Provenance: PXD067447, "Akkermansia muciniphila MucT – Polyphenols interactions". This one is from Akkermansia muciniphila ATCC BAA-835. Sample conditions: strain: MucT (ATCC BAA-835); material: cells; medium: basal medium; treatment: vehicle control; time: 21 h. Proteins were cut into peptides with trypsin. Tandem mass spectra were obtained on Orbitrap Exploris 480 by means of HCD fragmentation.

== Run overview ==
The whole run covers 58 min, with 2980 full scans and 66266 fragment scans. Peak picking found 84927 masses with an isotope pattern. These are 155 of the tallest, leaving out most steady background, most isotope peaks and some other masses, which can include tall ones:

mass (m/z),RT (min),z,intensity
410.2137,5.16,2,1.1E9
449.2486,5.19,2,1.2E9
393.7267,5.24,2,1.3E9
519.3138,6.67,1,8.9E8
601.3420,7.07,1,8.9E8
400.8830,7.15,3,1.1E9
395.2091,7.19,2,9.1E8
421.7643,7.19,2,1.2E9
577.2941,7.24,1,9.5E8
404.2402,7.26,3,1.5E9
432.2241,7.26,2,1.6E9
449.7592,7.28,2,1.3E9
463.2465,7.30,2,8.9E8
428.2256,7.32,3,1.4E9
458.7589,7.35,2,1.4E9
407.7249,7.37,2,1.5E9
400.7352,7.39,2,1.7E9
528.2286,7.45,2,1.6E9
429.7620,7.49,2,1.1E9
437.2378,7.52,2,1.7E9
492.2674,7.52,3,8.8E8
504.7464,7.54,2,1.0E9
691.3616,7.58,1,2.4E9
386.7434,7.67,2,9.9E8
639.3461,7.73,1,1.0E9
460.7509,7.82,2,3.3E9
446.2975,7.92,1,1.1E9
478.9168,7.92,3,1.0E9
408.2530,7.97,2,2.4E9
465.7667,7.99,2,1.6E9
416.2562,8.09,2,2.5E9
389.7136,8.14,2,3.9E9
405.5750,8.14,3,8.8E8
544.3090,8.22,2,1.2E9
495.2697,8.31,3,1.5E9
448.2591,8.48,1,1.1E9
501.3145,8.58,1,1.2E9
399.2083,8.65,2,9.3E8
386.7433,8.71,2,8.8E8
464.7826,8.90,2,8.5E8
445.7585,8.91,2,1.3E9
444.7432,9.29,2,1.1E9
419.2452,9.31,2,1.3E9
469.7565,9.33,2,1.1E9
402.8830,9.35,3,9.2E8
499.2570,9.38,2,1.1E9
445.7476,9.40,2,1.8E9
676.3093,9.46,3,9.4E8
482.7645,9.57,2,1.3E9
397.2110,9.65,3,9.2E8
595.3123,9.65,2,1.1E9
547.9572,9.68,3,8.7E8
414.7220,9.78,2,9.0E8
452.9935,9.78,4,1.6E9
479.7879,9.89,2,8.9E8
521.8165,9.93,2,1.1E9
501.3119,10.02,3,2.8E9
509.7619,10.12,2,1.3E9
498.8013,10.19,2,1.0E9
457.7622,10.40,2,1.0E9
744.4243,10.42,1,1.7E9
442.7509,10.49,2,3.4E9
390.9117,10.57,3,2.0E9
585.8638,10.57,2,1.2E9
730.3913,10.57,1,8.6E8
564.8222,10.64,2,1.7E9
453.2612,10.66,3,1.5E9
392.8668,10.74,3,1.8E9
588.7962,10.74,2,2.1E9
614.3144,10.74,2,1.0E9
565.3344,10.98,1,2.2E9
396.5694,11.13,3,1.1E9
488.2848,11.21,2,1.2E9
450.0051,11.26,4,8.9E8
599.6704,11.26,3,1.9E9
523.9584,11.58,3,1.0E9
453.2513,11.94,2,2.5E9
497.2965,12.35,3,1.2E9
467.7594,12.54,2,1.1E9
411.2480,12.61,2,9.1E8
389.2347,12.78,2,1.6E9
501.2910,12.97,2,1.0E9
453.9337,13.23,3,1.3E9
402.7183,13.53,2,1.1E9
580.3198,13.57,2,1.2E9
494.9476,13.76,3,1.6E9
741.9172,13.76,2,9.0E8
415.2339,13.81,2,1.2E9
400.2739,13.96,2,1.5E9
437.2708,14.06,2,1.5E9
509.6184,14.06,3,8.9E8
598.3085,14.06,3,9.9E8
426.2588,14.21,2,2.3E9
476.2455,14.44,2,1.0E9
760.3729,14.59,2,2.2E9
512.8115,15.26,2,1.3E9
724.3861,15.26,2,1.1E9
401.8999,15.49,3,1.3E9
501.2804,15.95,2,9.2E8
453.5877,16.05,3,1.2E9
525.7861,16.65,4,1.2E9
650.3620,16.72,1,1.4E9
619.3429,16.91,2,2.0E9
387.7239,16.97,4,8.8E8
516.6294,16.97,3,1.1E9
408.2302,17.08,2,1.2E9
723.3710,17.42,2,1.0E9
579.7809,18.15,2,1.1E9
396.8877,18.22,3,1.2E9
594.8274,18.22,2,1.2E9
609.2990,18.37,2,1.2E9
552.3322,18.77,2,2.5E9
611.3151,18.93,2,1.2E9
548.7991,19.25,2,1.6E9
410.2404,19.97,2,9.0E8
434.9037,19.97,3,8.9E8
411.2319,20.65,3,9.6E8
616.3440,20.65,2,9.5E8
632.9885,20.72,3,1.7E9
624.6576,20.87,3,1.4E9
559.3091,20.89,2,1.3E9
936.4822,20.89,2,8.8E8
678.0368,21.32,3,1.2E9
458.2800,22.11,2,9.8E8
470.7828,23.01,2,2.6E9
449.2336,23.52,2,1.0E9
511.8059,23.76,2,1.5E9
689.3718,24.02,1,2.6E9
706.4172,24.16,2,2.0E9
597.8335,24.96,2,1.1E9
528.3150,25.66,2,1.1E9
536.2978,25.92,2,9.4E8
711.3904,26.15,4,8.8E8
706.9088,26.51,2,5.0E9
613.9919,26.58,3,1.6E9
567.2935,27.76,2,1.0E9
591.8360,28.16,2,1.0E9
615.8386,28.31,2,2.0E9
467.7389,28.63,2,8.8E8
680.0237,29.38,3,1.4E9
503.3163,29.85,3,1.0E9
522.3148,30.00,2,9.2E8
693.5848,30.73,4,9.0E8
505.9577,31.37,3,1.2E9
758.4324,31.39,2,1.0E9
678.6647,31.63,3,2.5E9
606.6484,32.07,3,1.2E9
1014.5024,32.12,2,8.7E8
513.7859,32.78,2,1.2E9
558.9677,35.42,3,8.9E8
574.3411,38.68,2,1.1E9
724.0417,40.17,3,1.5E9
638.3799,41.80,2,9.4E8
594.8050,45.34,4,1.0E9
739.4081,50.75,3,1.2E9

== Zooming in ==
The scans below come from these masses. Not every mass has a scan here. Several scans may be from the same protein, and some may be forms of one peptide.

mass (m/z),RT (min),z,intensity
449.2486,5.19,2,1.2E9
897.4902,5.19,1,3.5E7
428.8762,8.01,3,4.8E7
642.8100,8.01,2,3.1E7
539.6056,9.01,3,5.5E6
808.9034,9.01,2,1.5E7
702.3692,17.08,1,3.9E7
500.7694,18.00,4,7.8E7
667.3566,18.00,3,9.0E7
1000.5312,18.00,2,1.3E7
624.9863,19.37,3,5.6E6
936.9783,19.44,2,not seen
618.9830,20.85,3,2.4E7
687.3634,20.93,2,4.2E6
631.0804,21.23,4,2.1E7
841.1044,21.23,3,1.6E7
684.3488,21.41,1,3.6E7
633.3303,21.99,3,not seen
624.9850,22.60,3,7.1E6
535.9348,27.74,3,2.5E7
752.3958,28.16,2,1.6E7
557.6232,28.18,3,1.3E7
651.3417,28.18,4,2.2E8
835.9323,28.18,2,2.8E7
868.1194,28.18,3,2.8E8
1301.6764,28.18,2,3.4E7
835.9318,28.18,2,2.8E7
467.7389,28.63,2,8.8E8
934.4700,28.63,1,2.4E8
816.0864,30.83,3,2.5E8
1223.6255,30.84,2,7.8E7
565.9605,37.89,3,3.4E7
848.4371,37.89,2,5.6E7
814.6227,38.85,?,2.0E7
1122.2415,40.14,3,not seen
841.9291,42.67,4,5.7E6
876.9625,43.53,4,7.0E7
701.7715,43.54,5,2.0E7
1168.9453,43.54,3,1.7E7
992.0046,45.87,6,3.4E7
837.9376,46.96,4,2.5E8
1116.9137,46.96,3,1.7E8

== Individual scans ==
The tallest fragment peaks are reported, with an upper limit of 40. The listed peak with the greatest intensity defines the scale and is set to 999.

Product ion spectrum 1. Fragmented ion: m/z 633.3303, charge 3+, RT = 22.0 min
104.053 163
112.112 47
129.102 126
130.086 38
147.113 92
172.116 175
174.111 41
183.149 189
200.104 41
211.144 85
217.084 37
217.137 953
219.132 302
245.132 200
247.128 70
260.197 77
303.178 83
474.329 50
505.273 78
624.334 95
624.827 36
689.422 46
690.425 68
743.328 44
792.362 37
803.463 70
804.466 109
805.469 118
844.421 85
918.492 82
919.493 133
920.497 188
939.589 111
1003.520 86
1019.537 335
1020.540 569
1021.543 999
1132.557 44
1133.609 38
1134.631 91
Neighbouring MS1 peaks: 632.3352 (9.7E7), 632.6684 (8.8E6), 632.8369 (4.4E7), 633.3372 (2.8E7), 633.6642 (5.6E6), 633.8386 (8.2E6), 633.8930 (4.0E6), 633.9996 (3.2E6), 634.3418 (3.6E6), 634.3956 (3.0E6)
Possible peptides: not identified

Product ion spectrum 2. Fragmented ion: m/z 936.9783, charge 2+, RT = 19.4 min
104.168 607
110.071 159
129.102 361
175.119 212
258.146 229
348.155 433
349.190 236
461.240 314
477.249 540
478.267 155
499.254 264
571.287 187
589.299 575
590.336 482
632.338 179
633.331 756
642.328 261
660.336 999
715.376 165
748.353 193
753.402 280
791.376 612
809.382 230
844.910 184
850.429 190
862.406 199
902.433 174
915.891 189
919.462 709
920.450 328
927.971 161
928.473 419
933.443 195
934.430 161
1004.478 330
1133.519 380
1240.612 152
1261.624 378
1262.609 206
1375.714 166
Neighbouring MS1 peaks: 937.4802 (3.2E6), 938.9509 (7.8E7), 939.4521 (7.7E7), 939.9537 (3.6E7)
Possible peptides:
1) ALANEIKEAANN[Deamidated]QGSSVR [high]
Assignments: y1 175.119 | y6 633.331 | y7 748.353 | y8 862.406 | y9 933.443 | y10 1004.478 | y11 1133.519 | y12 1261.624 | y15(2+) 809.382 | y16(2+) 844.910 | b5 499.254 | b12 1240.612 | b16-18(2+) 791.376 | p-18(2+) 927.971 | p-17(2+) 928.473

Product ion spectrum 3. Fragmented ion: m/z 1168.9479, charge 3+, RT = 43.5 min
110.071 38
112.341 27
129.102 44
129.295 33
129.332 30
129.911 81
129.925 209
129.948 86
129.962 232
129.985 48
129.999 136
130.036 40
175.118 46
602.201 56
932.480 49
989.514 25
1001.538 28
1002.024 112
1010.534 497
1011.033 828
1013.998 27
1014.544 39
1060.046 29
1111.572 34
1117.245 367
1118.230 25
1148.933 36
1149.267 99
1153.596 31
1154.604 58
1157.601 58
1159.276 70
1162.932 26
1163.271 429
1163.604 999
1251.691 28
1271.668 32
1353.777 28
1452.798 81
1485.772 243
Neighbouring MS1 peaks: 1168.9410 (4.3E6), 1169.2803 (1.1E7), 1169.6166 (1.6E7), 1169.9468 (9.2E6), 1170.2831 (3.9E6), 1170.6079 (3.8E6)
Possible peptides:
1) RVGGATYQVPLEVDPARSESLAMRWIVNYAR [low]
Assignments: y1 175.118 | y17(2+) 1010.534 | b9 932.480 | b12 1271.668 | b14 1485.772 | y17-18(2+) 1001.538 | y17-17(2+) 1002.024 | p-18(3+) 1162.932 | p-17(3+) 1163.271 | y17(2+) isotope 1011.033 | p-17(3+) isotope 1163.604

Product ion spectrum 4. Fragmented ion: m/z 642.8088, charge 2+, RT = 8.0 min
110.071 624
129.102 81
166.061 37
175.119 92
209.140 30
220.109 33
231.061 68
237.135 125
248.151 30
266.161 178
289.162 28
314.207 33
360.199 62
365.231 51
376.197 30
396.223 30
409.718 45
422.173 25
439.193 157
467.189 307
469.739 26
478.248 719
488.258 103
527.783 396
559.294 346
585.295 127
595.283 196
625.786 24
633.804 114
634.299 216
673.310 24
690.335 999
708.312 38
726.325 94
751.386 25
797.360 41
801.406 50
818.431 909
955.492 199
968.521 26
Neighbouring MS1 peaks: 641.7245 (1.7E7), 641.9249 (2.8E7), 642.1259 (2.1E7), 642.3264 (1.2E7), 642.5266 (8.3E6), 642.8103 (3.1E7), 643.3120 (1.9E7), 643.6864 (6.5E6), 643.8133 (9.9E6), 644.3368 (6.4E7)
Possible peptides:
1) DDVHKMAQANR [high]
Assignments: y1 175.119 | y2 289.162 | y3 360.199 | y4 488.258 | y5 559.294 | y6 690.335 | y7 818.431 | y7(2+) 409.718 | y8 955.492 | y8(2+) 478.248 | y9(2+) 527.783 | y10(2+) 585.295 | b2 231.061 | b4 467.189 | b5 595.283 | b6 726.325 | b7 797.360 | y6-17 673.310 | y7-17 801.406 | y8-17(2+) 469.739 | b6-18 708.312 | a4 439.193 | p-18(2+) 633.804 | p-17(2+) 634.299 | internal VH-28 209.140 | internal VH 237.135 | internal HK 266.161 | internal VHK 365.231 | imm. H 110.071

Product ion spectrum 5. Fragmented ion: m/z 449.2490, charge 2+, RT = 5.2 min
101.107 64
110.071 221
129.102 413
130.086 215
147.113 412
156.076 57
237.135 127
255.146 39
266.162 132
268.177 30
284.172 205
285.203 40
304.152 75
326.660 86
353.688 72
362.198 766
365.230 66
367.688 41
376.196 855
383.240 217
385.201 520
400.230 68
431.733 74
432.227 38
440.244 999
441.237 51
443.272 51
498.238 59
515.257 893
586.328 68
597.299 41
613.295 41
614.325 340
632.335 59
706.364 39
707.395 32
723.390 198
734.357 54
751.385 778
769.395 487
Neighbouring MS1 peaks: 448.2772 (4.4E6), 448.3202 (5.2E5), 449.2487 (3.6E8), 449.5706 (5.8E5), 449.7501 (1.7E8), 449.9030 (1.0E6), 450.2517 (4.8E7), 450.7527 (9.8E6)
Possible peptides:
1) KRDDVHK [high]
Assignments: y1 147.113 | y2 284.172 | y3 383.240 | y5 613.295 | y6 769.395 | y6(2+) 385.201 | b2 285.203 | b3 400.230 | b4 515.257 | b5 614.325 | b6 751.385 | b6(2+) 376.196 | y1-18 129.102 | y1-17 130.086 | y2-18 266.162 | y3-18 365.230 | b2-17 268.177 | b5-17 597.299 | b6-17 734.357 | a1 101.107 | a5 586.328 | a6 723.390 | p-18(2+) 440.244 | internal VH 237.135 | imm. H 110.071

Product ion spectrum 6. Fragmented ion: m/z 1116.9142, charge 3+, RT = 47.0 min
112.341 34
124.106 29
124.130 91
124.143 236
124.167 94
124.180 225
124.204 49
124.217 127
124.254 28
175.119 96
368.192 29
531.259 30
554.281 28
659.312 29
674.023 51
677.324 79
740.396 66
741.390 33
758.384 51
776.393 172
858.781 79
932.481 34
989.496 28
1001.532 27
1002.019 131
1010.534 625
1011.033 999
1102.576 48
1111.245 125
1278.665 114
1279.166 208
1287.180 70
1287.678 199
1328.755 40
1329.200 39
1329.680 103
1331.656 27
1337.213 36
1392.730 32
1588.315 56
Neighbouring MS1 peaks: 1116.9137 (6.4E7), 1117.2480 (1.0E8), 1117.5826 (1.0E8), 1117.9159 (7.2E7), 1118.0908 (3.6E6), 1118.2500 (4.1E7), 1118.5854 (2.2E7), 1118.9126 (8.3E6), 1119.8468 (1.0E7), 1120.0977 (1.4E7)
Possible peptides:
1) VGGATYQVPLEVDPARSESLAMRWIVNYAR [low]
Assignments: y1 175.119 | y12(2+) 740.396 | y17(2+) 1010.534 | y22(2+) 1287.180 | b7 677.324 | b8 776.393 | b13 1329.680 | y17-18(2+) 1001.532 | y17-17(2+) 1002.019 | y22-17(2+) 1278.665 | y28-17(2+) 1588.315 | b5-18 368.192 | b6-18 531.259 | b7-18 659.312 | b8-18 758.384 | p-17(3+) 1111.245 | internal PLEVD 554.281 | y17(2+) isotope 1011.033 | y22-17(2+) isotope 1279.166 | y22(2+) isotope 1287.678

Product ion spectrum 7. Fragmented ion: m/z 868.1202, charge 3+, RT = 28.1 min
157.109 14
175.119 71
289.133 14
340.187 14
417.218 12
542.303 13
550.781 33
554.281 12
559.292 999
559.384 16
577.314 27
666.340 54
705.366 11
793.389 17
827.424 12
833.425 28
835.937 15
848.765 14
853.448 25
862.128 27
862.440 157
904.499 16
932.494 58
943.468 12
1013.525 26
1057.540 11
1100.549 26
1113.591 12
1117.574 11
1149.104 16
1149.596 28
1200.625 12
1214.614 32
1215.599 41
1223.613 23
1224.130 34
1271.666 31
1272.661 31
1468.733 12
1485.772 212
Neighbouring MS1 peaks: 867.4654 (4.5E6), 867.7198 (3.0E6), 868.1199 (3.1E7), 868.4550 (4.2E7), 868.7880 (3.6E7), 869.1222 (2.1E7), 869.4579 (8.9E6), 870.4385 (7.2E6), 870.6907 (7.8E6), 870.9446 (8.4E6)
Possible peptides:
1) RVGGATYQVPLEVDPARSESLAMR [high]
Assignments: y1 175.119 | y5 577.314 | y7 793.389 | y10 1117.574 | y10(2+) 559.292 | y12(2+) 666.340 | y15(2+) 835.937 | y23(2+) 1223.613 | b6 542.303 | b7 705.366 | b8 833.425 | b8(2+) 417.218 | b9 932.494 | b12 1271.666 | b14 1485.772 | b16(2+) 827.424 | b19(2+) 1013.525 | b21(2+) 1113.591 | b22(2+) 1149.104 | b23(2+) 1214.614 | y1-18 157.109 | y2-17 289.133 | y10-17 1100.549 | y10-17(2+) 550.781 | y11-17 1215.599 | b14-17 1468.733 | a9 904.499 | p-18(3+) 862.128 | p-17(3+) 862.440 | internal PLE 340.187 | internal PLEVD 554.281 | b22(2+) isotope 1149.596 | b12 isotope 1272.661

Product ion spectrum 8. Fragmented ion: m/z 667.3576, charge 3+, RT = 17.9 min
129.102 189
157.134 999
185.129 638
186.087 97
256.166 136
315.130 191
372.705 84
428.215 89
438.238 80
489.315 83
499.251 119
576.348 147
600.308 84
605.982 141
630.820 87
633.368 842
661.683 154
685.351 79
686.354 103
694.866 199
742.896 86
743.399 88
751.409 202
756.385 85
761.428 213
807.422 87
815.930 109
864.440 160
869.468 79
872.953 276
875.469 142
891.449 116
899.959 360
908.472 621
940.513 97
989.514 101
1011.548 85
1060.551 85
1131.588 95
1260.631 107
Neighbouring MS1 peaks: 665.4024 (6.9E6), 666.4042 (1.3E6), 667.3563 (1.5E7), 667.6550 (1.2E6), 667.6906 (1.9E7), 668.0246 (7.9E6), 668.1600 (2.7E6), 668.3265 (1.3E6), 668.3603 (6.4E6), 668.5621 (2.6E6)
Against scan 2, the neutral mass is about 127.11 Da heavier. Shared peaks include scan 2's b5. Moved by the same mass: that scan's y7 to 875.469 (y8 here), y8 to 989.514 (y9 here), y9 to 1060.551 (y10 here), y10 to 1131.588 (y11 here), y11 to 1260.631 (y12 here).
Possible peptides:
1) ALANEIKEAANNQGSSVRK [high]
Assignments: y4 489.315 | y5 576.348 | y6 633.368 | y7 761.428 | y8 875.469 | y8(2+) 438.238 | y9 989.514 | y10 1060.551 | y11 1131.588 | y12 1260.631 | y12(2+) 630.820 | y13(2+) 694.866 | y14(2+) 751.409 | y15(2+) 815.930 | y16(2+) 872.953 | y17(2+) 908.472 | y17(3+) 605.982 | b2 185.129 | b3 256.166 | b5 499.251 | b8 869.468 | b9 940.513 | b10 1011.548 | y1-18 129.102 | y7-17(2+) 372.705 | y13-17(2+) 686.354 | y14-17(2+) 742.896 | y15-17(2+) 807.422 | y16-17(2+) 864.440 | y17-17(2+) 899.959 | a2 157.134 | p-17(3+) 661.683 | internal AN 186.087 | internal ANE 315.130 | internal LANE 428.215 | y14-17(2+) isotope 743.399

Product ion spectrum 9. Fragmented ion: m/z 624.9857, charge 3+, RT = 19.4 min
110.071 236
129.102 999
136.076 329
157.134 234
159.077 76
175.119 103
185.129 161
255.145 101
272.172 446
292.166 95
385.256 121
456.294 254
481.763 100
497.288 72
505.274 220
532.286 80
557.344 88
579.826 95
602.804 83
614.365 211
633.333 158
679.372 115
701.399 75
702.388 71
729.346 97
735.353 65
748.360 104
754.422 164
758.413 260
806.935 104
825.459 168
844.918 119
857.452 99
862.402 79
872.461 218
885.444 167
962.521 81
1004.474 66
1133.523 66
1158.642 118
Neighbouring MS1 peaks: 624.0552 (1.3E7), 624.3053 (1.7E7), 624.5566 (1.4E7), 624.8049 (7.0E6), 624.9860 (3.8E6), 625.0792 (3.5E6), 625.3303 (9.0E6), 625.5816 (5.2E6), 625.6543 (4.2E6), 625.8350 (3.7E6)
The same neutral mass as scan 2, in a different charge state and at about the same time. Shared peaks include that scan's y1, y6, y7, y8, y10, y11 and y16(2+).
Possible peptides:
1) ALANEIKEAANN[Deamidated]QGSSVR [fairly high]
Assignments: y1 175.119 | y5 505.274 | y6 633.333 | y7 748.360 | y8 862.402 | y10 1004.474 | y11 1133.523 | y16(2+) 844.918 | b2 185.129 | a2 157.134

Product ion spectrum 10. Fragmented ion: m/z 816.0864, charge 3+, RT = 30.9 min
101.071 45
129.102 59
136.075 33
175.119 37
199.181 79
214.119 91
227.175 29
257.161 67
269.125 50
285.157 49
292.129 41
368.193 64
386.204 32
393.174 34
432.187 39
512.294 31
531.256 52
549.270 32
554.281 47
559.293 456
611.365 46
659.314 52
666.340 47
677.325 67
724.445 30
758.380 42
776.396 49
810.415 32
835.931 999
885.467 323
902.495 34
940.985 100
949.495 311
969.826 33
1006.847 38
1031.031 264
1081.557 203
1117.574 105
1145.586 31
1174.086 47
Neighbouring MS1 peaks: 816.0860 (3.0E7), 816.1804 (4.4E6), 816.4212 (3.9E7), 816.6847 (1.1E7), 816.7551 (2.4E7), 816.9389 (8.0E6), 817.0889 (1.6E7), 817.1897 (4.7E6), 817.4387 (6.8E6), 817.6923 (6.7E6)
Against scan 7, this peptide measures about 156.10 Da lighter. Recurring here: that scan's y1, y10, y10(2+), y12(2+) and y15(2+). Shifted by that mass, divided by the ion's charge: scan 7's b6 to 386.204 (b5 here), b7 to 549.270 (b6 here), b8 to 677.325 (b7 here), b9 to 776.396 (b8 here), y23(2+) to 1145.586 (y21(2+) here).
Possible peptides:
1) VGGATYQVPLEVDPARSESLAMR [high]
Assignments: y1 175.119 | y8 949.495 | y10 1117.574 | y10(2+) 559.293 | y12(2+) 666.340 | y15(2+) 835.931 | y16(2+) 885.467 | y18(2+) 1031.031 | y19(2+) 1081.557 | y21(2+) 1145.586 | y22(2+) 1174.086 | b3 214.119 | b4 285.157 | b5 386.204 | b6 549.270 | b7 677.325 | b8 776.396 | y17-17(2+) 940.985 | b5-18 368.193 | b6-18 531.256 | b7-18 659.314 | b8-18 758.380 | a2 129.102 | a4 257.161 | p-17(3+) 810.415 | internal YQ 292.129 | internal TYQ 393.174 | internal PLEVD 554.281 | imm. Q 101.071 | imm. Y 136.075

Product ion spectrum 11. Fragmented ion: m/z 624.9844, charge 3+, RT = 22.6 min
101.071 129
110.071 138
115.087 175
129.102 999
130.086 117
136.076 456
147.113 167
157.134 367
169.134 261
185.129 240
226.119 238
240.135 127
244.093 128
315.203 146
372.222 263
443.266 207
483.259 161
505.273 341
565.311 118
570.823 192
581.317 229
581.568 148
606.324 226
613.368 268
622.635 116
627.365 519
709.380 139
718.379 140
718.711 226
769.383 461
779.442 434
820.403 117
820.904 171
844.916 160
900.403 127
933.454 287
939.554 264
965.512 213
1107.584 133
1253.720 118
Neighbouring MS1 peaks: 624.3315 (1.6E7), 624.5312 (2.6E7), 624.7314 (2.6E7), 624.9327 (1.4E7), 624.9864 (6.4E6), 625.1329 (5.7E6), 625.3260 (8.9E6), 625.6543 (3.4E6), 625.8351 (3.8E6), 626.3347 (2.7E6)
Possible peptides:
1) ALANEIKEAAN[Deamidated]NQGSSVR [very low]
2) ALANEIKEAANN[Deamidated]QGSSVR [very low]
3) ALANEIKEAANNQ[Deamidated]GSSVR [very low]
Assignments, taking the likeliest candidate: y5 505.273 | y9 933.454 | y16(2+) 844.916 | b2 185.129 | a2 157.134 | imm. Q 101.071

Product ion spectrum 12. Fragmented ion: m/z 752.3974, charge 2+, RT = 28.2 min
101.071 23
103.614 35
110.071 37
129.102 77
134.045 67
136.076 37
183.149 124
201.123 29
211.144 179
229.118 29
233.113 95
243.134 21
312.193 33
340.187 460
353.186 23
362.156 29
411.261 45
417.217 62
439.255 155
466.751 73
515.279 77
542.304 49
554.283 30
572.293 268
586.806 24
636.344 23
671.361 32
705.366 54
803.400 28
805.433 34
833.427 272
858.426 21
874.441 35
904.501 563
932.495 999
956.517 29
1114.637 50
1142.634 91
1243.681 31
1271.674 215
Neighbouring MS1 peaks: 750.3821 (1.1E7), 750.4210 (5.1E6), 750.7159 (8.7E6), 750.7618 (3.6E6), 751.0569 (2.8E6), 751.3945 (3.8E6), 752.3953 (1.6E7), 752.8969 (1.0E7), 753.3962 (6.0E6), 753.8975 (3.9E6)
Against scan 7, the neutral mass is about 1098.56 Da lighter. The two peak together, so the shorter may have broken off the longer in the ion source. Recurring here: that scan's b6, b7, b8, b8(2+), b9 and b12.
Possible peptides:
1) RVGGATYQVPLEVD [high]
Assignments: y1 134.045 | y2 233.113 | y3 362.156 | y5 572.293 | y6 671.361 | b6 542.304 | b7 705.366 | b7(2+) 353.186 | b8 833.427 | b8(2+) 417.217 | b9 932.495 | b9(2+) 466.751 | b10(2+) 515.279 | b11 1142.634 | b12 1271.674 | b12(2+) 636.344 | y5-18 554.283 | a8 805.433 | a9 904.501 | a11 1114.637 | a12 1243.681 | internal PL-28 183.149 | internal EV-28 201.123 | internal PL 211.144 | internal EV 229.118 | internal LE 243.134 | internal PLE 340.187 | internal VPLE 439.255 | imm. Q 101.071 | imm. Y 136.076

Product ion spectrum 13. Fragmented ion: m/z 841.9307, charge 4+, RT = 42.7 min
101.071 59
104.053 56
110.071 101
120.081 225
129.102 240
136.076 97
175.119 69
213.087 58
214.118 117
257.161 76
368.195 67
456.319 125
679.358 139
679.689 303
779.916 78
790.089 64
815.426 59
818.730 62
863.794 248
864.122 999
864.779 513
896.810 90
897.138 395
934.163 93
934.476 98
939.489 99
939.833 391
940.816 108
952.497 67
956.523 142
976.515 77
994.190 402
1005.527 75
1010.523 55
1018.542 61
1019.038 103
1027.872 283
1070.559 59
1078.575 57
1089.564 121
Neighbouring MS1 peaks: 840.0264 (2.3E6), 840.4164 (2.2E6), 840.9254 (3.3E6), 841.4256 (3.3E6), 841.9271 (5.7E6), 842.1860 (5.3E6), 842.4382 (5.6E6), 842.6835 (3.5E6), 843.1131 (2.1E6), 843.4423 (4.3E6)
Relative to scan 10, this peptide measures about 918.46 Da heavier. Recurring here: that scan's b3 and y1. Shifted by that mass, divided by the ion's charge: that scan's y10(2+) to 1018.542 (y17(2+) here).
Possible peptides:
1) VGGATYQVPLEVDPARSESLAM[Oxidation]RWIVNYAR [fairly high]
Assignments: y1 175.119 | y15(2+) 934.476 | y17(2+) 1018.542 | y17(3+) 679.358 | y22(3+) 863.794 | y23(3+) 896.810 | y24(3+) 939.489 | b3 214.118 | b23(3+) 815.426 | b5-18 368.195 | a2 129.102 | imm. Q 101.071 | imm. M 104.053 | imm. Y 136.076 | y17(3+) isotope 679.689 | y17(2+) isotope 1019.038

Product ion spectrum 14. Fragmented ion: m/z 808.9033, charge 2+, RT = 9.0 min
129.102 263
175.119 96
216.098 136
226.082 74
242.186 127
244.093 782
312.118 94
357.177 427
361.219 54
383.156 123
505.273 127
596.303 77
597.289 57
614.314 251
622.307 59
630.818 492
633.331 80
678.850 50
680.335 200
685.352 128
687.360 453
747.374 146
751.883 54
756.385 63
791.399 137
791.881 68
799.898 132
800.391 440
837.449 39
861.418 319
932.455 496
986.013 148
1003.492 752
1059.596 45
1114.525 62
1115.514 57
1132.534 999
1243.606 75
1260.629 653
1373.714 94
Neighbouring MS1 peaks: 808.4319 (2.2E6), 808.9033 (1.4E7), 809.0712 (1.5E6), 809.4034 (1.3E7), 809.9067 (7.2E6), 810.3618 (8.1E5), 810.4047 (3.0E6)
Compared with scan 9, the neutral mass is about 256.14 Da lighter. Recurring here: that scan's y1, y5 and y6.
Possible peptides:
1) NEIKEAANNQGSSVR [high]
Assignments: y1 175.119 | y3 361.219 | y5 505.273 | y6 633.331 | y7 747.374 | y8 861.418 | y9 932.455 | y10 1003.492 | y11 1132.534 | y12 1260.629 | y12(2+) 630.818 | y13 1373.714 | y13(2+) 687.360 | y14(2+) 751.883 | b2 244.093 | b3 357.177 | b5 614.314 | b6 685.352 | b7 756.385 | y11-18 1114.525 | y11-17 1115.514 | y12-17 1243.606 | y12-17(2+) 622.307 | y13-17(2+) 678.850 | b2-18 226.082 | b5-18 596.303 | b5-17 597.289 | a2 216.098 | p-18(2+) 799.898 | p-17(2+) 800.391 | internal IK 242.186

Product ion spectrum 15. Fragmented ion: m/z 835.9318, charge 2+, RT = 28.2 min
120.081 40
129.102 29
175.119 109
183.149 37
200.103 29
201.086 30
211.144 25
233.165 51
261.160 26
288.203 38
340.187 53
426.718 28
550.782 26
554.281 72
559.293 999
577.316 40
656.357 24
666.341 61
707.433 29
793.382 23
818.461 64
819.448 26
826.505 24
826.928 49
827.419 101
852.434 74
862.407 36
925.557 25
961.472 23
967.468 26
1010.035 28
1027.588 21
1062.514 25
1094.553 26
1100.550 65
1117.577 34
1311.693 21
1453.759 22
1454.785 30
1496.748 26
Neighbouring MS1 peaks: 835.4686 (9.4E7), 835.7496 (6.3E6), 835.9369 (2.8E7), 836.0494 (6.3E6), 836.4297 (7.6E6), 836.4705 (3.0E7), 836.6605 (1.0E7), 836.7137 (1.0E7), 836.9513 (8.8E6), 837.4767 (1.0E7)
Compared with scan 10, the neutral mass is about 775.39 Da lighter. Shared peaks include that scan's y1, y10, y10(2+) and y12(2+).
Possible peptides:
1) PLEVDPARSESLAMR [fairly high]
Assignments: y1 175.119 | y5 577.316 | y7 793.382 | y10 1117.577 | y10(2+) 559.293 | y12(2+) 666.341 | b2 211.144 | b3 340.187 | b5 554.281 | b10 1094.553 | b14 1496.748 | y10-17 1100.550 | y10-17(2+) 550.782 | a2 183.149 | p-18(2+) 826.928 | p-17(2+) 827.419

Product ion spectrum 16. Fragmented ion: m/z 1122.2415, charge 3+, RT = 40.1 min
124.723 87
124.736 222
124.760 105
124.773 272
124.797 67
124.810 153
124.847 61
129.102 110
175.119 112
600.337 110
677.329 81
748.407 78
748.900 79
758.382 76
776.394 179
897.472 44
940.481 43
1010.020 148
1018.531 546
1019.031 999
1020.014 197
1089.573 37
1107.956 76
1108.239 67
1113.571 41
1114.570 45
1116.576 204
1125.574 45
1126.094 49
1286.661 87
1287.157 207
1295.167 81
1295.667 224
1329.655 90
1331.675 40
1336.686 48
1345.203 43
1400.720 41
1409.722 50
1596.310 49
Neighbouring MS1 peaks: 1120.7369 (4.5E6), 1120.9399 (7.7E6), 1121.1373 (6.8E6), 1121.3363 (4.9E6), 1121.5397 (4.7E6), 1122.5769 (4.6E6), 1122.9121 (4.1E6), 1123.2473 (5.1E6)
Relative to scan 10, this peptide measures about 918.47 Da heavier. Recurring here: that scan's b7, b8 and y1. Shifted by that mass, divided by the ion's charge: scan 10's y10(2+) to 1018.531 (y17(2+) here), y12(2+) to 1125.574 (y19(2+) here), y15(2+) to 1295.167 (y22(2+) here).
Possible peptides:
1) VGGATYQVPLEVDPARSESLAM[Oxidation]RWIVNYAR [low]
Assignments: y1 175.119 | y10 1295.667 | y17(2+) 1018.531 | y19(2+) 1125.574 | y22(2+) 1295.167 | b7 677.329 | b8 776.394 | b13 1329.655 | y17-17(2+) 1010.020 | y22-17(2+) 1286.661 | y28-17(2+) 1596.310 | b8-18 758.382 | a2 129.102 | p-17(3+) 1116.576 | y17(2+) isotope 1019.031 | y22-17(2+) isotope 1287.157

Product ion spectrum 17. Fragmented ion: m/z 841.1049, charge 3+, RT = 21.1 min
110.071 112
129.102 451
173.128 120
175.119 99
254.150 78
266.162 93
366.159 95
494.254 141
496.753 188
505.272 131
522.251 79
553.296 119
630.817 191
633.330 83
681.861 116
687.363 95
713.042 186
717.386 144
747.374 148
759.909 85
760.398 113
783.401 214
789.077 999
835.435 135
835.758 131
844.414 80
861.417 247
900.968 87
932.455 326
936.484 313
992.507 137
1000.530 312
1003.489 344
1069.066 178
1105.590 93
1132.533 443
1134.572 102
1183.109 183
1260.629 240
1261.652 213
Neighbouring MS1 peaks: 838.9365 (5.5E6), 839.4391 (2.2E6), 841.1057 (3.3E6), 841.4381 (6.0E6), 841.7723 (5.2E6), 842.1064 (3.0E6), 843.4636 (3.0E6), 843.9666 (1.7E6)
Relative to scan 14, this peptide measures about 904.50 Da heavier. Recurring here: that scan's y7, y8, y9, y10, y11, y12, y12(2+) and y13(2+).
Possible peptides:
1) GVPMHKALANEIKEAANNQGSSVR [high]
Assignments: y1 175.119 | y5 505.272 | y6 633.330 | y7 747.374 | y8 861.417 | y9 932.455 | y10 1003.489 | y11 1132.533 | y12 1260.629 | y12(2+) 630.817 | y13(2+) 687.363 | y16(2+) 844.414 | y17(2+) 900.968 | y18(2+) 936.484 | y19(2+) 1000.530 | y20(2+) 1069.066 | y21(2+) 1134.572 | y22(2+) 1183.109 | y22(3+) 789.077 | b3 254.150 | b5 522.251 | b14(2+) 759.909 | a2 129.102 | a5 494.254 | p-17(3+) 835.435 | internal HK 266.162 | internal PMH 366.159 | imm. H 110.071

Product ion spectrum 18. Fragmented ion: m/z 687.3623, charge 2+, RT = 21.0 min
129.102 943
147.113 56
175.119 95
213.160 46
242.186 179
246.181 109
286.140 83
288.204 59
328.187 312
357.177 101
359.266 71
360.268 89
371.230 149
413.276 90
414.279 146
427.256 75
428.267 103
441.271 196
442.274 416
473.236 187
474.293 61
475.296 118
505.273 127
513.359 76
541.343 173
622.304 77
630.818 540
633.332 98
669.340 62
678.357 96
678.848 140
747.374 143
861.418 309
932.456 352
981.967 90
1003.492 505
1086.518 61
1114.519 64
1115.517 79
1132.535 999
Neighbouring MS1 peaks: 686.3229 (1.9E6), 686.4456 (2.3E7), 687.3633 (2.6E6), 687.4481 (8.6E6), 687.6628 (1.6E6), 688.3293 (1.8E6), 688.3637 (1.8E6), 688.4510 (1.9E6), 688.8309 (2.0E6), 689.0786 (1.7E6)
Against scan 14, this peptide measures about 243.08 Da lighter. Shared peaks include scan 14's y5, y6, y7, y8, y9, y10, y11 and y12(2+). Shifted by that mass: scan 14's b5 to 371.230 (b3 here).
Possible peptides:
1) IKEAANNQGSSVR [high]
Assignments: y1 175.119 | y5 505.273 | y6 633.332 | y7 747.374 | y8 861.418 | y9 932.456 | y10 1003.492 | y11 1132.535 | y12(2+) 630.818 | b2 242.186 | b3 371.230 | y11-18 1114.519 | y11-17 1115.517 | y12-17(2+) 622.304 | p-18(2+) 678.357 | p-17(2+) 678.848

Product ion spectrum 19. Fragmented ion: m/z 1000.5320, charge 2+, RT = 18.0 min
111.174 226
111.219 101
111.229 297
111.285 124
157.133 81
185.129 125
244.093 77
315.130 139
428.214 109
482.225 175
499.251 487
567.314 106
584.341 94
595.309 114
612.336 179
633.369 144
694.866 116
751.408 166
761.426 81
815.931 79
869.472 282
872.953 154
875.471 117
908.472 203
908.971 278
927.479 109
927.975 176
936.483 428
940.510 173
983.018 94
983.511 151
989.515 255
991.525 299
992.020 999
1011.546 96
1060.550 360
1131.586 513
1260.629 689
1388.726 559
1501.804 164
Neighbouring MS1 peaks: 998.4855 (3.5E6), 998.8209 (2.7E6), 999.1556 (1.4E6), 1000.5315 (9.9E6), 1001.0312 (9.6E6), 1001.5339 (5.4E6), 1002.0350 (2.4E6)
Same neutral mass as scan 8, at another charge and at about the same time. Recurring here: scan 8's y10, y11, y12, y13(2+), y14(2+), y15(2+), y16(2+) and y17(2+).
Possible peptides:
1) ALANEIKEAANNQGSSVRK [high]
Assignments: y6 633.369 | y7 761.426 | y8 875.471 | y9 989.515 | y10 1060.550 | y11 1131.586 | y12 1260.629 | y13 1388.726 | y13(2+) 694.866 | y14 1501.804 | y14(2+) 751.408 | y15(2+) 815.931 | y16(2+) 872.953 | y17(2+) 908.472 | b2 185.129 | b5 499.251 | b6 612.336 | b8 869.472 | b9 940.510 | b10 1011.546 | b18(2+) 927.479 | b5-17 482.225 | b6-17 595.309 | a2 157.133 | a6 584.341 | p-18(2+) 991.525 | p-17(2+) 992.020 | internal NE 244.093 | internal ANE 315.130 | internal LANE 428.214 | y17(2+) isotope 908.971 | b18(2+) isotope 927.975

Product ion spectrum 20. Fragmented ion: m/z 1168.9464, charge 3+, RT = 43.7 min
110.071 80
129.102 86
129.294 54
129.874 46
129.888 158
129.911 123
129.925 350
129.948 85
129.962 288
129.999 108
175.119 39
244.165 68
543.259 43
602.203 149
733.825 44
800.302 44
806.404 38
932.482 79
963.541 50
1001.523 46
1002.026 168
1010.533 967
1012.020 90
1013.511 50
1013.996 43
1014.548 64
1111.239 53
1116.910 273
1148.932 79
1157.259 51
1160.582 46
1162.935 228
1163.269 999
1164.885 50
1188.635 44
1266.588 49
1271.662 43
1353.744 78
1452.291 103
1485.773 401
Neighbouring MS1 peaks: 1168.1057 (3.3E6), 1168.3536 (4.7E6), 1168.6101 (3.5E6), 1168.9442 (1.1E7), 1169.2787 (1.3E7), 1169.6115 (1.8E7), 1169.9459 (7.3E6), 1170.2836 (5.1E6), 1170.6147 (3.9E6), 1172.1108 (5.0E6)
Against scan 7, this peptide measures about 902.48 Da heavier. Shared peaks include that scan's b9, b12, b14, b19(2+) and y1. Moved by the same mass, divided by the ion's charge: scan 7's y10(2+) to 1010.533 (y17(2+) here).
Possible peptides:
1) RVGGATYQVPLEVDPARSESLAMRWIVNYAR [low]
Assignments: y1 175.119 | y17(2+) 1010.533 | y30(3+) 1116.910 | b9 932.482 | b12 1271.662 | b14 1485.773 | b19(2+) 1013.511 | y17-18(2+) 1001.523 | y17-17(2+) 1002.026 | p-18(3+) 1162.935 | p-17(3+) 1163.269

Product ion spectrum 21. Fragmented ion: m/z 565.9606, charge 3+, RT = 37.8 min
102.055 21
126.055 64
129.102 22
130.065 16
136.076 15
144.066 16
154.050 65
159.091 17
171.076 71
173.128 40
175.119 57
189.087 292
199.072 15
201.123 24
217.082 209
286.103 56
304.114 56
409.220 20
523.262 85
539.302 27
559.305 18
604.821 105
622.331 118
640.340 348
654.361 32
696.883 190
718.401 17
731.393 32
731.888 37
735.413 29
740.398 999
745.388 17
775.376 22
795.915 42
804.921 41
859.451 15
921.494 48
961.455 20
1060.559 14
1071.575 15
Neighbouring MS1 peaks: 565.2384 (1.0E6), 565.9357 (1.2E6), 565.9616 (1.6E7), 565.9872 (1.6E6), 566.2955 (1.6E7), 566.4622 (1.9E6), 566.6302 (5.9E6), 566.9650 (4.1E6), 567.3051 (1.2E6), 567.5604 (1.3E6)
Possible peptides:
1) SESLAMRWIVNYAR [high]
Assignments: y1 175.119 | y3 409.220 | y4 523.262 | y5 622.331 | y6 735.413 | y7 921.494 | y8(2+) 539.302 | y9(2+) 604.821 | y10(2+) 640.340 | y11(2+) 696.883 | y12(2+) 740.398 | y13(2+) 804.921 | b2 217.082 | b3 304.114 | b7 775.376 | b8 961.455 | y8-17 1060.559 | y12-18(2+) 731.393 | y12-17(2+) 731.888 | y13-18(2+) 795.915 | b2-18 199.072 | b3-18 286.103 | a2 189.087 | internal SL-28 173.128 | internal SL 201.123 | imm. E 102.055 | imm. Y 136.076 | imm. W 159.091

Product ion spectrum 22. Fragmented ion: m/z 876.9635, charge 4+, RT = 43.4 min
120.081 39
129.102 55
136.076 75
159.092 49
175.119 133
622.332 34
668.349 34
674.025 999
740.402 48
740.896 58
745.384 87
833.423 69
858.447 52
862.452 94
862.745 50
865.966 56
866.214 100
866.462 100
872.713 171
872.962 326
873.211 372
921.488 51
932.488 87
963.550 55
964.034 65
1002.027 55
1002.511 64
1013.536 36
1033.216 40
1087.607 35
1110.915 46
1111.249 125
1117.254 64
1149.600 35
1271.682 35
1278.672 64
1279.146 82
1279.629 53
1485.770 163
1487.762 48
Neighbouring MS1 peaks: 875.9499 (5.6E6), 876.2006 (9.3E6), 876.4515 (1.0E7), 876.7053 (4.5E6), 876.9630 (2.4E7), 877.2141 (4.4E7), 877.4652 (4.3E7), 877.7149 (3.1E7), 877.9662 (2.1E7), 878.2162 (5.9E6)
Relative to scan 7, the neutral mass is about 902.49 Da heavier. The peaks in common include scan 7's b8, b9, b12, b14, b19(2+) and y1.
Possible peptides:
1) RVGGATYQVPLEVDPARSESLAMRWIVNYAR [fairly high]
Assignments: y1 175.119 | y5 622.332 | y7 921.488 | y12(2+) 740.402 | y17(3+) 674.025 | y19(3+) 745.384 | y22(3+) 858.447 | b8 833.423 | b9 932.488 | b12 1271.682 | b14 1485.770 | b19(2+) 1013.536 | b30(3+) 1110.915 | y17-17(2+) 1002.027 | y22-17(2+) 1278.672 | b2-17(2+) 120.081 | p-17(4+) 872.713 | imm. Y 136.076 | imm. W 159.092 | p-17(4+) isotope 872.962 | p-17(4+) 2nd isotope 873.211 | b30(3+) isotope 1111.249

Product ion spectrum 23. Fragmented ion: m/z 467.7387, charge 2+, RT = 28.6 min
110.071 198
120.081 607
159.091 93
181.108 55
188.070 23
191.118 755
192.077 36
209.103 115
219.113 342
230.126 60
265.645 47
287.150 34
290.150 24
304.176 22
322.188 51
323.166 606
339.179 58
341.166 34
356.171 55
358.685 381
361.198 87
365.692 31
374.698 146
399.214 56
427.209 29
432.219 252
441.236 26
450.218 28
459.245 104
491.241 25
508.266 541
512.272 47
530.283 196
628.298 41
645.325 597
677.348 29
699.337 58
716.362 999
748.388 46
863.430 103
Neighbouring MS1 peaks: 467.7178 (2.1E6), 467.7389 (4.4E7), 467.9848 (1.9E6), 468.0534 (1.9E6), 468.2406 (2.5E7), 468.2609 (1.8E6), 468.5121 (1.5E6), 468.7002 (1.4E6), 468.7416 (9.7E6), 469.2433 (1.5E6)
Possible peptides:
1) AFAHFRW [high]
Assignments: y2 361.198 | y3 508.266 | y4 645.325 | y4(2+) 323.166 | y5 716.362 | y5(2+) 358.685 | y6 863.430 | y6(2+) 432.219 | b2 219.113 | b3 290.150 | b4 427.209 | b6(2+) 365.692 | y3-17 491.241 | y4-17 628.298 | y5-17 699.337 | a2 191.118 | a4 399.214 | internal AH-28 181.108 | internal AH 209.103 | internal FR 304.176 | internal FAH 356.171 | internal HFR 441.236 | internal AHFR 512.272 | imm. H 110.071 | imm. F 120.081 | imm. W 159.091

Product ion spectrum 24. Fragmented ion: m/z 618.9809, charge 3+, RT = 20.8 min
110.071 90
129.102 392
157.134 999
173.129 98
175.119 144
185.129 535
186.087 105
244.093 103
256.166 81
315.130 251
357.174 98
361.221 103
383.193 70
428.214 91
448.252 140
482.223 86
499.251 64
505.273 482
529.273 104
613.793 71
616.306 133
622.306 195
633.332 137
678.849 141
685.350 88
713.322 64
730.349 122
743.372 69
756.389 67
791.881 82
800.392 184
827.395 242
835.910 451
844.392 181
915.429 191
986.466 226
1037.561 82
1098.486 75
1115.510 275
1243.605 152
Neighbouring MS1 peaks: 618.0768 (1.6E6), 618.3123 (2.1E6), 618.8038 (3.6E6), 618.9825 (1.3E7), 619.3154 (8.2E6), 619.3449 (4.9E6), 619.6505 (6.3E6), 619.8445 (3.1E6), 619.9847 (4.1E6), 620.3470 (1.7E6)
Compared with scan 9, the neutral mass is about 18.01 Da lighter. Shared peaks include scan 9's b2, y1, y5 and y6. Shifted by that mass, divided by the ion's charge: that scan's y7 to 730.349, y8 to 844.392, y10 to 986.466, y11 to 1115.510, y16(2+) to 835.910.
Possible peptides:
1) ALANEIKEAANN[Ammonia-loss]QGSSVR [medium]
Assignments: y1 175.119 | y3 361.221 | y4 448.252 | y5 505.273 | y6 633.332 | y7 730.349 | y8 844.392 | y9 915.429 | y10 986.466 | y11 1115.510 | y12 1243.605 | y12(2+) 622.306 | y13(2+) 678.849 | y14(2+) 743.372 | y15(2+) 800.392 | y16(2+) 835.910 | b2 185.129 | b3 256.166 | b5 499.251 | y6-17 616.306 | y7-17 713.322 | y11-17 1098.486 | y12-17(2+) 613.793 | y15-17(2+) 791.881 | y16-17(2+) 827.395 | b5-17 482.223 | a2 157.134 | internal AN 186.087 | internal NE 244.093 | internal ANE 315.130 | internal LANE 428.214

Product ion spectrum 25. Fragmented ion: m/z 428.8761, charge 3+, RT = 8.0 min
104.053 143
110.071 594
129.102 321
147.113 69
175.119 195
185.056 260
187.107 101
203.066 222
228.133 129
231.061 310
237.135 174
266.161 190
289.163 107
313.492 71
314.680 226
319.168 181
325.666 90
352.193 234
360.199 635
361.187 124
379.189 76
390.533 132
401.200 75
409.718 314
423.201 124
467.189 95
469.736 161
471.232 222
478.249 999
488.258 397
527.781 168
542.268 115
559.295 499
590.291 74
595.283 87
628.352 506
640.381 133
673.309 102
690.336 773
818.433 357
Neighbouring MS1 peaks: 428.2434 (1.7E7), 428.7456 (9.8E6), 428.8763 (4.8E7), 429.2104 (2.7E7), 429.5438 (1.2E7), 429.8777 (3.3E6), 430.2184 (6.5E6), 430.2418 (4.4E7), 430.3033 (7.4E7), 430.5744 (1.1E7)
Same neutral mass as scan 4, at another charge and at about the same time. Recurring here: that scan's y3, y4, y5, y6, y7, y7(2+), y8(2+) and y9(2+).
Possible peptides:
1) DDVHKMAQANR [high]
Assignments: y1 175.119 | y2 289.163 | y3 360.199 | y4 488.258 | y5 559.295 | y6 690.336 | y7 818.433 | y7(2+) 409.718 | y8(2+) 478.249 | y8(3+) 319.168 | y9(2+) 527.781 | y9(3+) 352.193 | y10(3+) 390.533 | b2 231.061 | b4 467.189 | b5 595.283 | y4-17 471.232 | y5-17 542.268 | y6-17 673.309 | y8-17(2+) 469.736 | a2 203.066 | p-17(3+) 423.201 | internal VH 237.135 | internal HK 266.161 | imm. M 104.053 | imm. H 110.071

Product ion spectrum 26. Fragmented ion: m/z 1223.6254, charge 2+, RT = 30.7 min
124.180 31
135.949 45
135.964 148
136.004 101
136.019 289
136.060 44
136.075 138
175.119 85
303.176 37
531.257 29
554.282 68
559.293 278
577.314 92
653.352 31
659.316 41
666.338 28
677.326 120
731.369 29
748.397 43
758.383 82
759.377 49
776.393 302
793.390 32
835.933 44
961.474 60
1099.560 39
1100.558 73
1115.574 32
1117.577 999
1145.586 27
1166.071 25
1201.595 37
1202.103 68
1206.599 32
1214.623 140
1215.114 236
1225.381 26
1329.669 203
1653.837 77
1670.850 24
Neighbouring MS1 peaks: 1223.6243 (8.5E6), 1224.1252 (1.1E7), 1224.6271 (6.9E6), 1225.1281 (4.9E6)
Same neutral mass as scan 10, at another charge and at about the same time. Recurring here: that scan's b7, b8, y1, y10, y12(2+), y15(2+) and y21(2+).
Possible peptides:
1) VGGATYQVPLEVDPARSESLAMR [fairly high]
Assignments: y1 175.119 | y5 577.314 | y7 793.390 | y10 1117.577 | y12(2+) 666.338 | y15 1670.850 | y15(2+) 835.933 | y21(2+) 1145.586 | b7 677.326 | b8 776.393 | b11 1115.574 | b13 1329.669 | b16 1653.837 | y10-18 1099.560 | y10-17 1100.558 | b6-18 531.257 | b7-18 659.316 | b8-18 758.383 | b8-17 759.377 | a8 748.397 | p-17(2+) 1215.114 | internal PLEVD 554.282 | imm. Y 136.075

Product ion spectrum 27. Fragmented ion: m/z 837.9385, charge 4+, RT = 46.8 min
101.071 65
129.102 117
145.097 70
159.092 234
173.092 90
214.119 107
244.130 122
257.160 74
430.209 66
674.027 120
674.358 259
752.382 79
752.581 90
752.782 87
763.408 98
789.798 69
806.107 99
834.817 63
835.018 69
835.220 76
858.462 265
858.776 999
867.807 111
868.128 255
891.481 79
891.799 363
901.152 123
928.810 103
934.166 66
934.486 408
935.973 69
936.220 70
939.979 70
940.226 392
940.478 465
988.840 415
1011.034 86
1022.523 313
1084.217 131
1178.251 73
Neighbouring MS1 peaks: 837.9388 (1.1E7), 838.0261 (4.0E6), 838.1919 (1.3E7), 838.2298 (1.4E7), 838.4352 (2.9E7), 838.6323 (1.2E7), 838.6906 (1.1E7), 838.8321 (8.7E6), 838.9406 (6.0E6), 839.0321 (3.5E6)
Against scan 13, this peptide measures about 15.97 Da lighter. Shared peaks include that scan's b3. Moved by the same mass, divided by the ion's charge: scan 13's y17(3+) to 674.027, y22(3+) to 858.462, y23(3+) to 891.481, y24(3+) to 934.166.
Possible peptides:
1) VGGATYQVPLEVDPARSESLAMRWIVNYAR [low]
2) TGYGQINIVYHVTEGSPYRVGNIRLTGNNR [very low]
Assignments, taking the likeliest candidate: y17(3+) 674.027 | y22(3+) 858.462 | y23(3+) 891.481 | y24(3+) 934.166 | b3 214.119 | a2 129.102 | imm. Q 101.071 | imm. W 159.092 | y17(3+) isotope 674.358

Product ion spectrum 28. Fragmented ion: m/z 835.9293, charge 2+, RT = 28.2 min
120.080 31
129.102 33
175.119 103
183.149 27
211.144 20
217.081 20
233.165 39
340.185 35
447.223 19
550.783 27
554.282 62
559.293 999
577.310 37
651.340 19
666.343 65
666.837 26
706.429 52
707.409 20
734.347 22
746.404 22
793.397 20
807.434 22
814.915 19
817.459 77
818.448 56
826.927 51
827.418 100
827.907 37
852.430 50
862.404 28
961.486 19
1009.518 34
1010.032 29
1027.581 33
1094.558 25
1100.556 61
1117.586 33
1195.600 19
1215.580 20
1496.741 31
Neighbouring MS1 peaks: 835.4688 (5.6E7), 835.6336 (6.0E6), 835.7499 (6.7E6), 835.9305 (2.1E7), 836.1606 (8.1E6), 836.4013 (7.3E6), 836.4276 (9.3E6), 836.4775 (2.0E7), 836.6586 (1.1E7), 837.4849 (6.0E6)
Same precursor as scan 15 and at about the same time. The peaks in common include that scan's b10, b14, y1, y5, y7, y10, y10(2+) and y12(2+).
Possible peptides:
1) PLEVDPARSESLAMR [high]
Assignments: y1 175.119 | y5 577.310 | y7 793.397 | y10 1117.586 | y10(2+) 559.293 | y12(2+) 666.343 | b2 211.144 | b3 340.185 | b5 554.282 | b6 651.340 | b10 1094.558 | b14 1496.741 | y10-17 1100.556 | y10-17(2+) 550.783 | y11-17 1215.580 | a2 183.149 | p-18(2+) 826.927 | p-17(2+) 827.418 | internal SE 217.081

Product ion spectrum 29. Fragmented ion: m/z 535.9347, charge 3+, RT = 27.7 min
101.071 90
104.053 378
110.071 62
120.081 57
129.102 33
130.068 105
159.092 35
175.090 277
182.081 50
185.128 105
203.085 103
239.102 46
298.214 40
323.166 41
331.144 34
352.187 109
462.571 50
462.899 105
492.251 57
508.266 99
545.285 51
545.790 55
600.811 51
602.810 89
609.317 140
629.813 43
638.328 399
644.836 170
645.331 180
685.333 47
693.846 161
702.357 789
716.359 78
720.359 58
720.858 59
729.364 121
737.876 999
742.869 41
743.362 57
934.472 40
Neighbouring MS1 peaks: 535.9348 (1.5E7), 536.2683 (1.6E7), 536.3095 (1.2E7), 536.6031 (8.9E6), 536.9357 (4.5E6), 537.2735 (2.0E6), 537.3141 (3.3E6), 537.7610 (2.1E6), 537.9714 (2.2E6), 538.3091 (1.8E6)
Compared with scan 23, this peptide measures about 671.32 Da heavier. The peaks in common include that scan's y3, y4, y4(2+) and y5.
Possible peptides:
1) MAQANRAFAHFRW [high]
Assignments: y3 508.266 | y4 645.331 | y4(2+) 323.166 | y5 716.359 | y7 934.472 | y8(2+) 545.790 | y9(2+) 602.810 | y10(2+) 638.328 | y11(2+) 702.357 | y12(2+) 737.876 | y12(3+) 492.251 | b2 203.085 | b3 331.144 | b7 743.362 | y10-17(2+) 629.813 | y11-17(2+) 693.846 | y12-17(2+) 729.364 | a2 175.090 | imm. Q 101.071 | imm. M 104.053 | imm. H 110.071 | imm. F 120.081 | imm. W 159.092

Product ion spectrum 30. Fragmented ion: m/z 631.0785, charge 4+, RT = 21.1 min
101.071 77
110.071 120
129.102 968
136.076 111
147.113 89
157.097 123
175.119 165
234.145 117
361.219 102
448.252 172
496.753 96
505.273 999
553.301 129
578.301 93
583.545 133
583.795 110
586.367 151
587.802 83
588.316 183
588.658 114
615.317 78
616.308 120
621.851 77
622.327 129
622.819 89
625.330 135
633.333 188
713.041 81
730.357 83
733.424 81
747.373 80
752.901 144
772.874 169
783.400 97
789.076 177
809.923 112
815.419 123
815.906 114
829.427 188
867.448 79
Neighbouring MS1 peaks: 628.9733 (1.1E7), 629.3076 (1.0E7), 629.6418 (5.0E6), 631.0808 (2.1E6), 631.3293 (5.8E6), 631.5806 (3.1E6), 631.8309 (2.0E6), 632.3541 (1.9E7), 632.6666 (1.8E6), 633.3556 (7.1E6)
Same neutral mass as scan 17, in a different charge state and at about the same time. Recurring here: scan 17's y1, y5, y6, y7 and y22(3+).
Possible peptides:
1) GVPMHKALANEIKEAANNQGSSVR [fairly high]
Assignments: y1 175.119 | y3 361.219 | y4 448.252 | y5 505.273 | y6 633.333 | y7 747.373 | y20(3+) 713.041 | y22(3+) 789.076 | b2 157.097 | y6-18 615.317 | y6-17 616.308 | y7-17 730.357 | b12-18(2+) 622.327 | b12-17(2+) 622.819 | a2 129.102 | imm. Q 101.071 | imm. H 110.071

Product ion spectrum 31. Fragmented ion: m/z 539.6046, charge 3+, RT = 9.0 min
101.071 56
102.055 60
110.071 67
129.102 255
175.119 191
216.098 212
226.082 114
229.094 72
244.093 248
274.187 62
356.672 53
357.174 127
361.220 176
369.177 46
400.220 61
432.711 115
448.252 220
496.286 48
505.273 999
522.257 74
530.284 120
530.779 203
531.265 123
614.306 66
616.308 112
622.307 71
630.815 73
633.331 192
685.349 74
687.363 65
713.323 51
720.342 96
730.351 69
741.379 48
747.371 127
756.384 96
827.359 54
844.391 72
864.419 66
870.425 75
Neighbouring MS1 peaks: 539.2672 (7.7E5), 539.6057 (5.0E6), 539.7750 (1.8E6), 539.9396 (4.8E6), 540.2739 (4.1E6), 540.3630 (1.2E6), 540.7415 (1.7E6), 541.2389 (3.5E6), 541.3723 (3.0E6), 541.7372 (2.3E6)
Same neutral mass as scan 14, at another charge and at about the same time. Shared peaks include that scan's b7, y1, y3, y5, y6, y7, y12(2+) and y13(2+).
Possible peptides:
1) NEIKEAANNQGSSVR [high]
Assignments: y1 175.119 | y2 274.187 | y3 361.220 | y4 448.252 | y5 505.273 | y6 633.331 | y7 747.371 | y12(2+) 630.815 | y13(2+) 687.363 | b2 244.093 | b3 357.174 | b5 614.306 | b6 685.349 | b7 756.384 | b8 870.425 | y6-17 616.308 | y7-17 730.351 | y8-17 844.391 | y12-17(2+) 622.307 | b2-18 226.082 | b14-17(2+) 713.323 | a2 216.098 | internal NN 229.094 | internal KEAA 400.220 | imm. Q 101.071 | imm. E 102.055

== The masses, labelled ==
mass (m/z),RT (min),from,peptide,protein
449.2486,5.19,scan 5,KRDDVHK,rpsG
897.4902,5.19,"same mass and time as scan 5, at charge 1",KRDDVHK,rpsG
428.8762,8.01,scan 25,DDVHKMAQANR,rpsG
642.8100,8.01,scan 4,DDVHKMAQANR,rpsG
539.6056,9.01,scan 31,NEIKEAANNQGSSVR,rpsG
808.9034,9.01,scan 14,NEIKEAANNQGSSVR,rpsG
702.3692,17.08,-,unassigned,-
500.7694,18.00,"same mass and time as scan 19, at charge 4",ALANEIKEAANNQGSSVRK,rpsG
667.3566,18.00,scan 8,ALANEIKEAANNQGSSVRK,rpsG
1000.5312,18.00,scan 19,ALANEIKEAANNQGSSVRK,rpsG
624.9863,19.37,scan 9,ALANEIKEAANN[Deamidated]QGSSVR,rpsG
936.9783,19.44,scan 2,ALANEIKEAANN[Deamidated]QGSSVR,rpsG
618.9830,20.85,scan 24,ALANEIKEAANN[Ammonia-loss]QGSSVR (uncertain),"rpsG, if the peptide is right"
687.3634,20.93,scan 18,IKEAANNQGSSVR,rpsG
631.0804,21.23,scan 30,GVPMHKALANEIKEAANNQGSSVR,rpsG
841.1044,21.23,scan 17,GVPMHKALANEIKEAANNQGSSVR,rpsG
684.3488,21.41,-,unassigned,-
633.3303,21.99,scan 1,unassigned,-
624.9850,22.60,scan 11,ALANEIKEAAN[Deamidated]NQGSSVR (only a guess),"rpsG, if the peptide is right"
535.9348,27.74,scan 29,MAQANRAFAHFRW,rpsG
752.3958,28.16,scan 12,RVGGATYQVPLEVD,rpsG
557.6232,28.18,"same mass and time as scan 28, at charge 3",PLEVDPARSESLAMR,rpsG
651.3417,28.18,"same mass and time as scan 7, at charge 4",RVGGATYQVPLEVDPARSESLAMR,rpsG
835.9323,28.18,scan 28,PLEVDPARSESLAMR,rpsG
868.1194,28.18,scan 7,RVGGATYQVPLEVDPARSESLAMR,rpsG
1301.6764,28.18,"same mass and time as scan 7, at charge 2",RVGGATYQVPLEVDPARSESLAMR,rpsG
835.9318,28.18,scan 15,PLEVDPARSESLAMR,rpsG
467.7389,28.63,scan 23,AFAHFRW,rpsG
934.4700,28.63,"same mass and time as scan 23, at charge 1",AFAHFRW,rpsG
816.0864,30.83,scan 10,VGGATYQVPLEVDPARSESLAMR,rpsG
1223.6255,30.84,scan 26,VGGATYQVPLEVDPARSESLAMR,rpsG
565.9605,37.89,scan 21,SESLAMRWIVNYAR,rpsG
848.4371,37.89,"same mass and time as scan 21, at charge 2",SESLAMRWIVNYAR,rpsG
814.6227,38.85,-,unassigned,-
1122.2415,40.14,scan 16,VGGATYQVPLEVDPARSESLAM[Oxidation]RWIVNYAR (uncertain),"rpsG, if the peptide is right"
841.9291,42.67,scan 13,VGGATYQVPLEVDPARSESLAM[Oxidation]RWIVNYAR,rpsG
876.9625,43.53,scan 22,RVGGATYQVPLEVDPARSESLAMRWIVNYAR,rpsG
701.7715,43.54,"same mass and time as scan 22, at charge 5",RVGGATYQVPLEVDPARSESLAMRWIVNYAR,rpsG
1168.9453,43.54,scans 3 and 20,RVGGATYQVPLEVDPARSESLAMRWIVNYAR (uncertain),"rpsG, if the peptide is right"
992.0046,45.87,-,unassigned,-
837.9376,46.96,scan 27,VGGATYQVPLEVDPARSESLAMRWIVNYAR (uncertain),"rpsG, if the peptide is right"
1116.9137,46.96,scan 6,VGGATYQVPLEVDPARSESLAMRWIVNYAR (uncertain),"rpsG, if the peptide is right"

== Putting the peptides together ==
- Scans 2, 4, 5, 7, 8, 9, 10, 12, 13, 14, 15, 17, 18, 19, 21, 22, 23, 25, 26, 28, 29, 30 and 31: 16 peptides of Small ribosomal subunit protein uS7 (rpsG, B2UMU3). These scans cover residues 80-110 and 114-157 of its 157 residues. Scans 3, 6, 11, 16, 20, 24 and 27 may belong here too.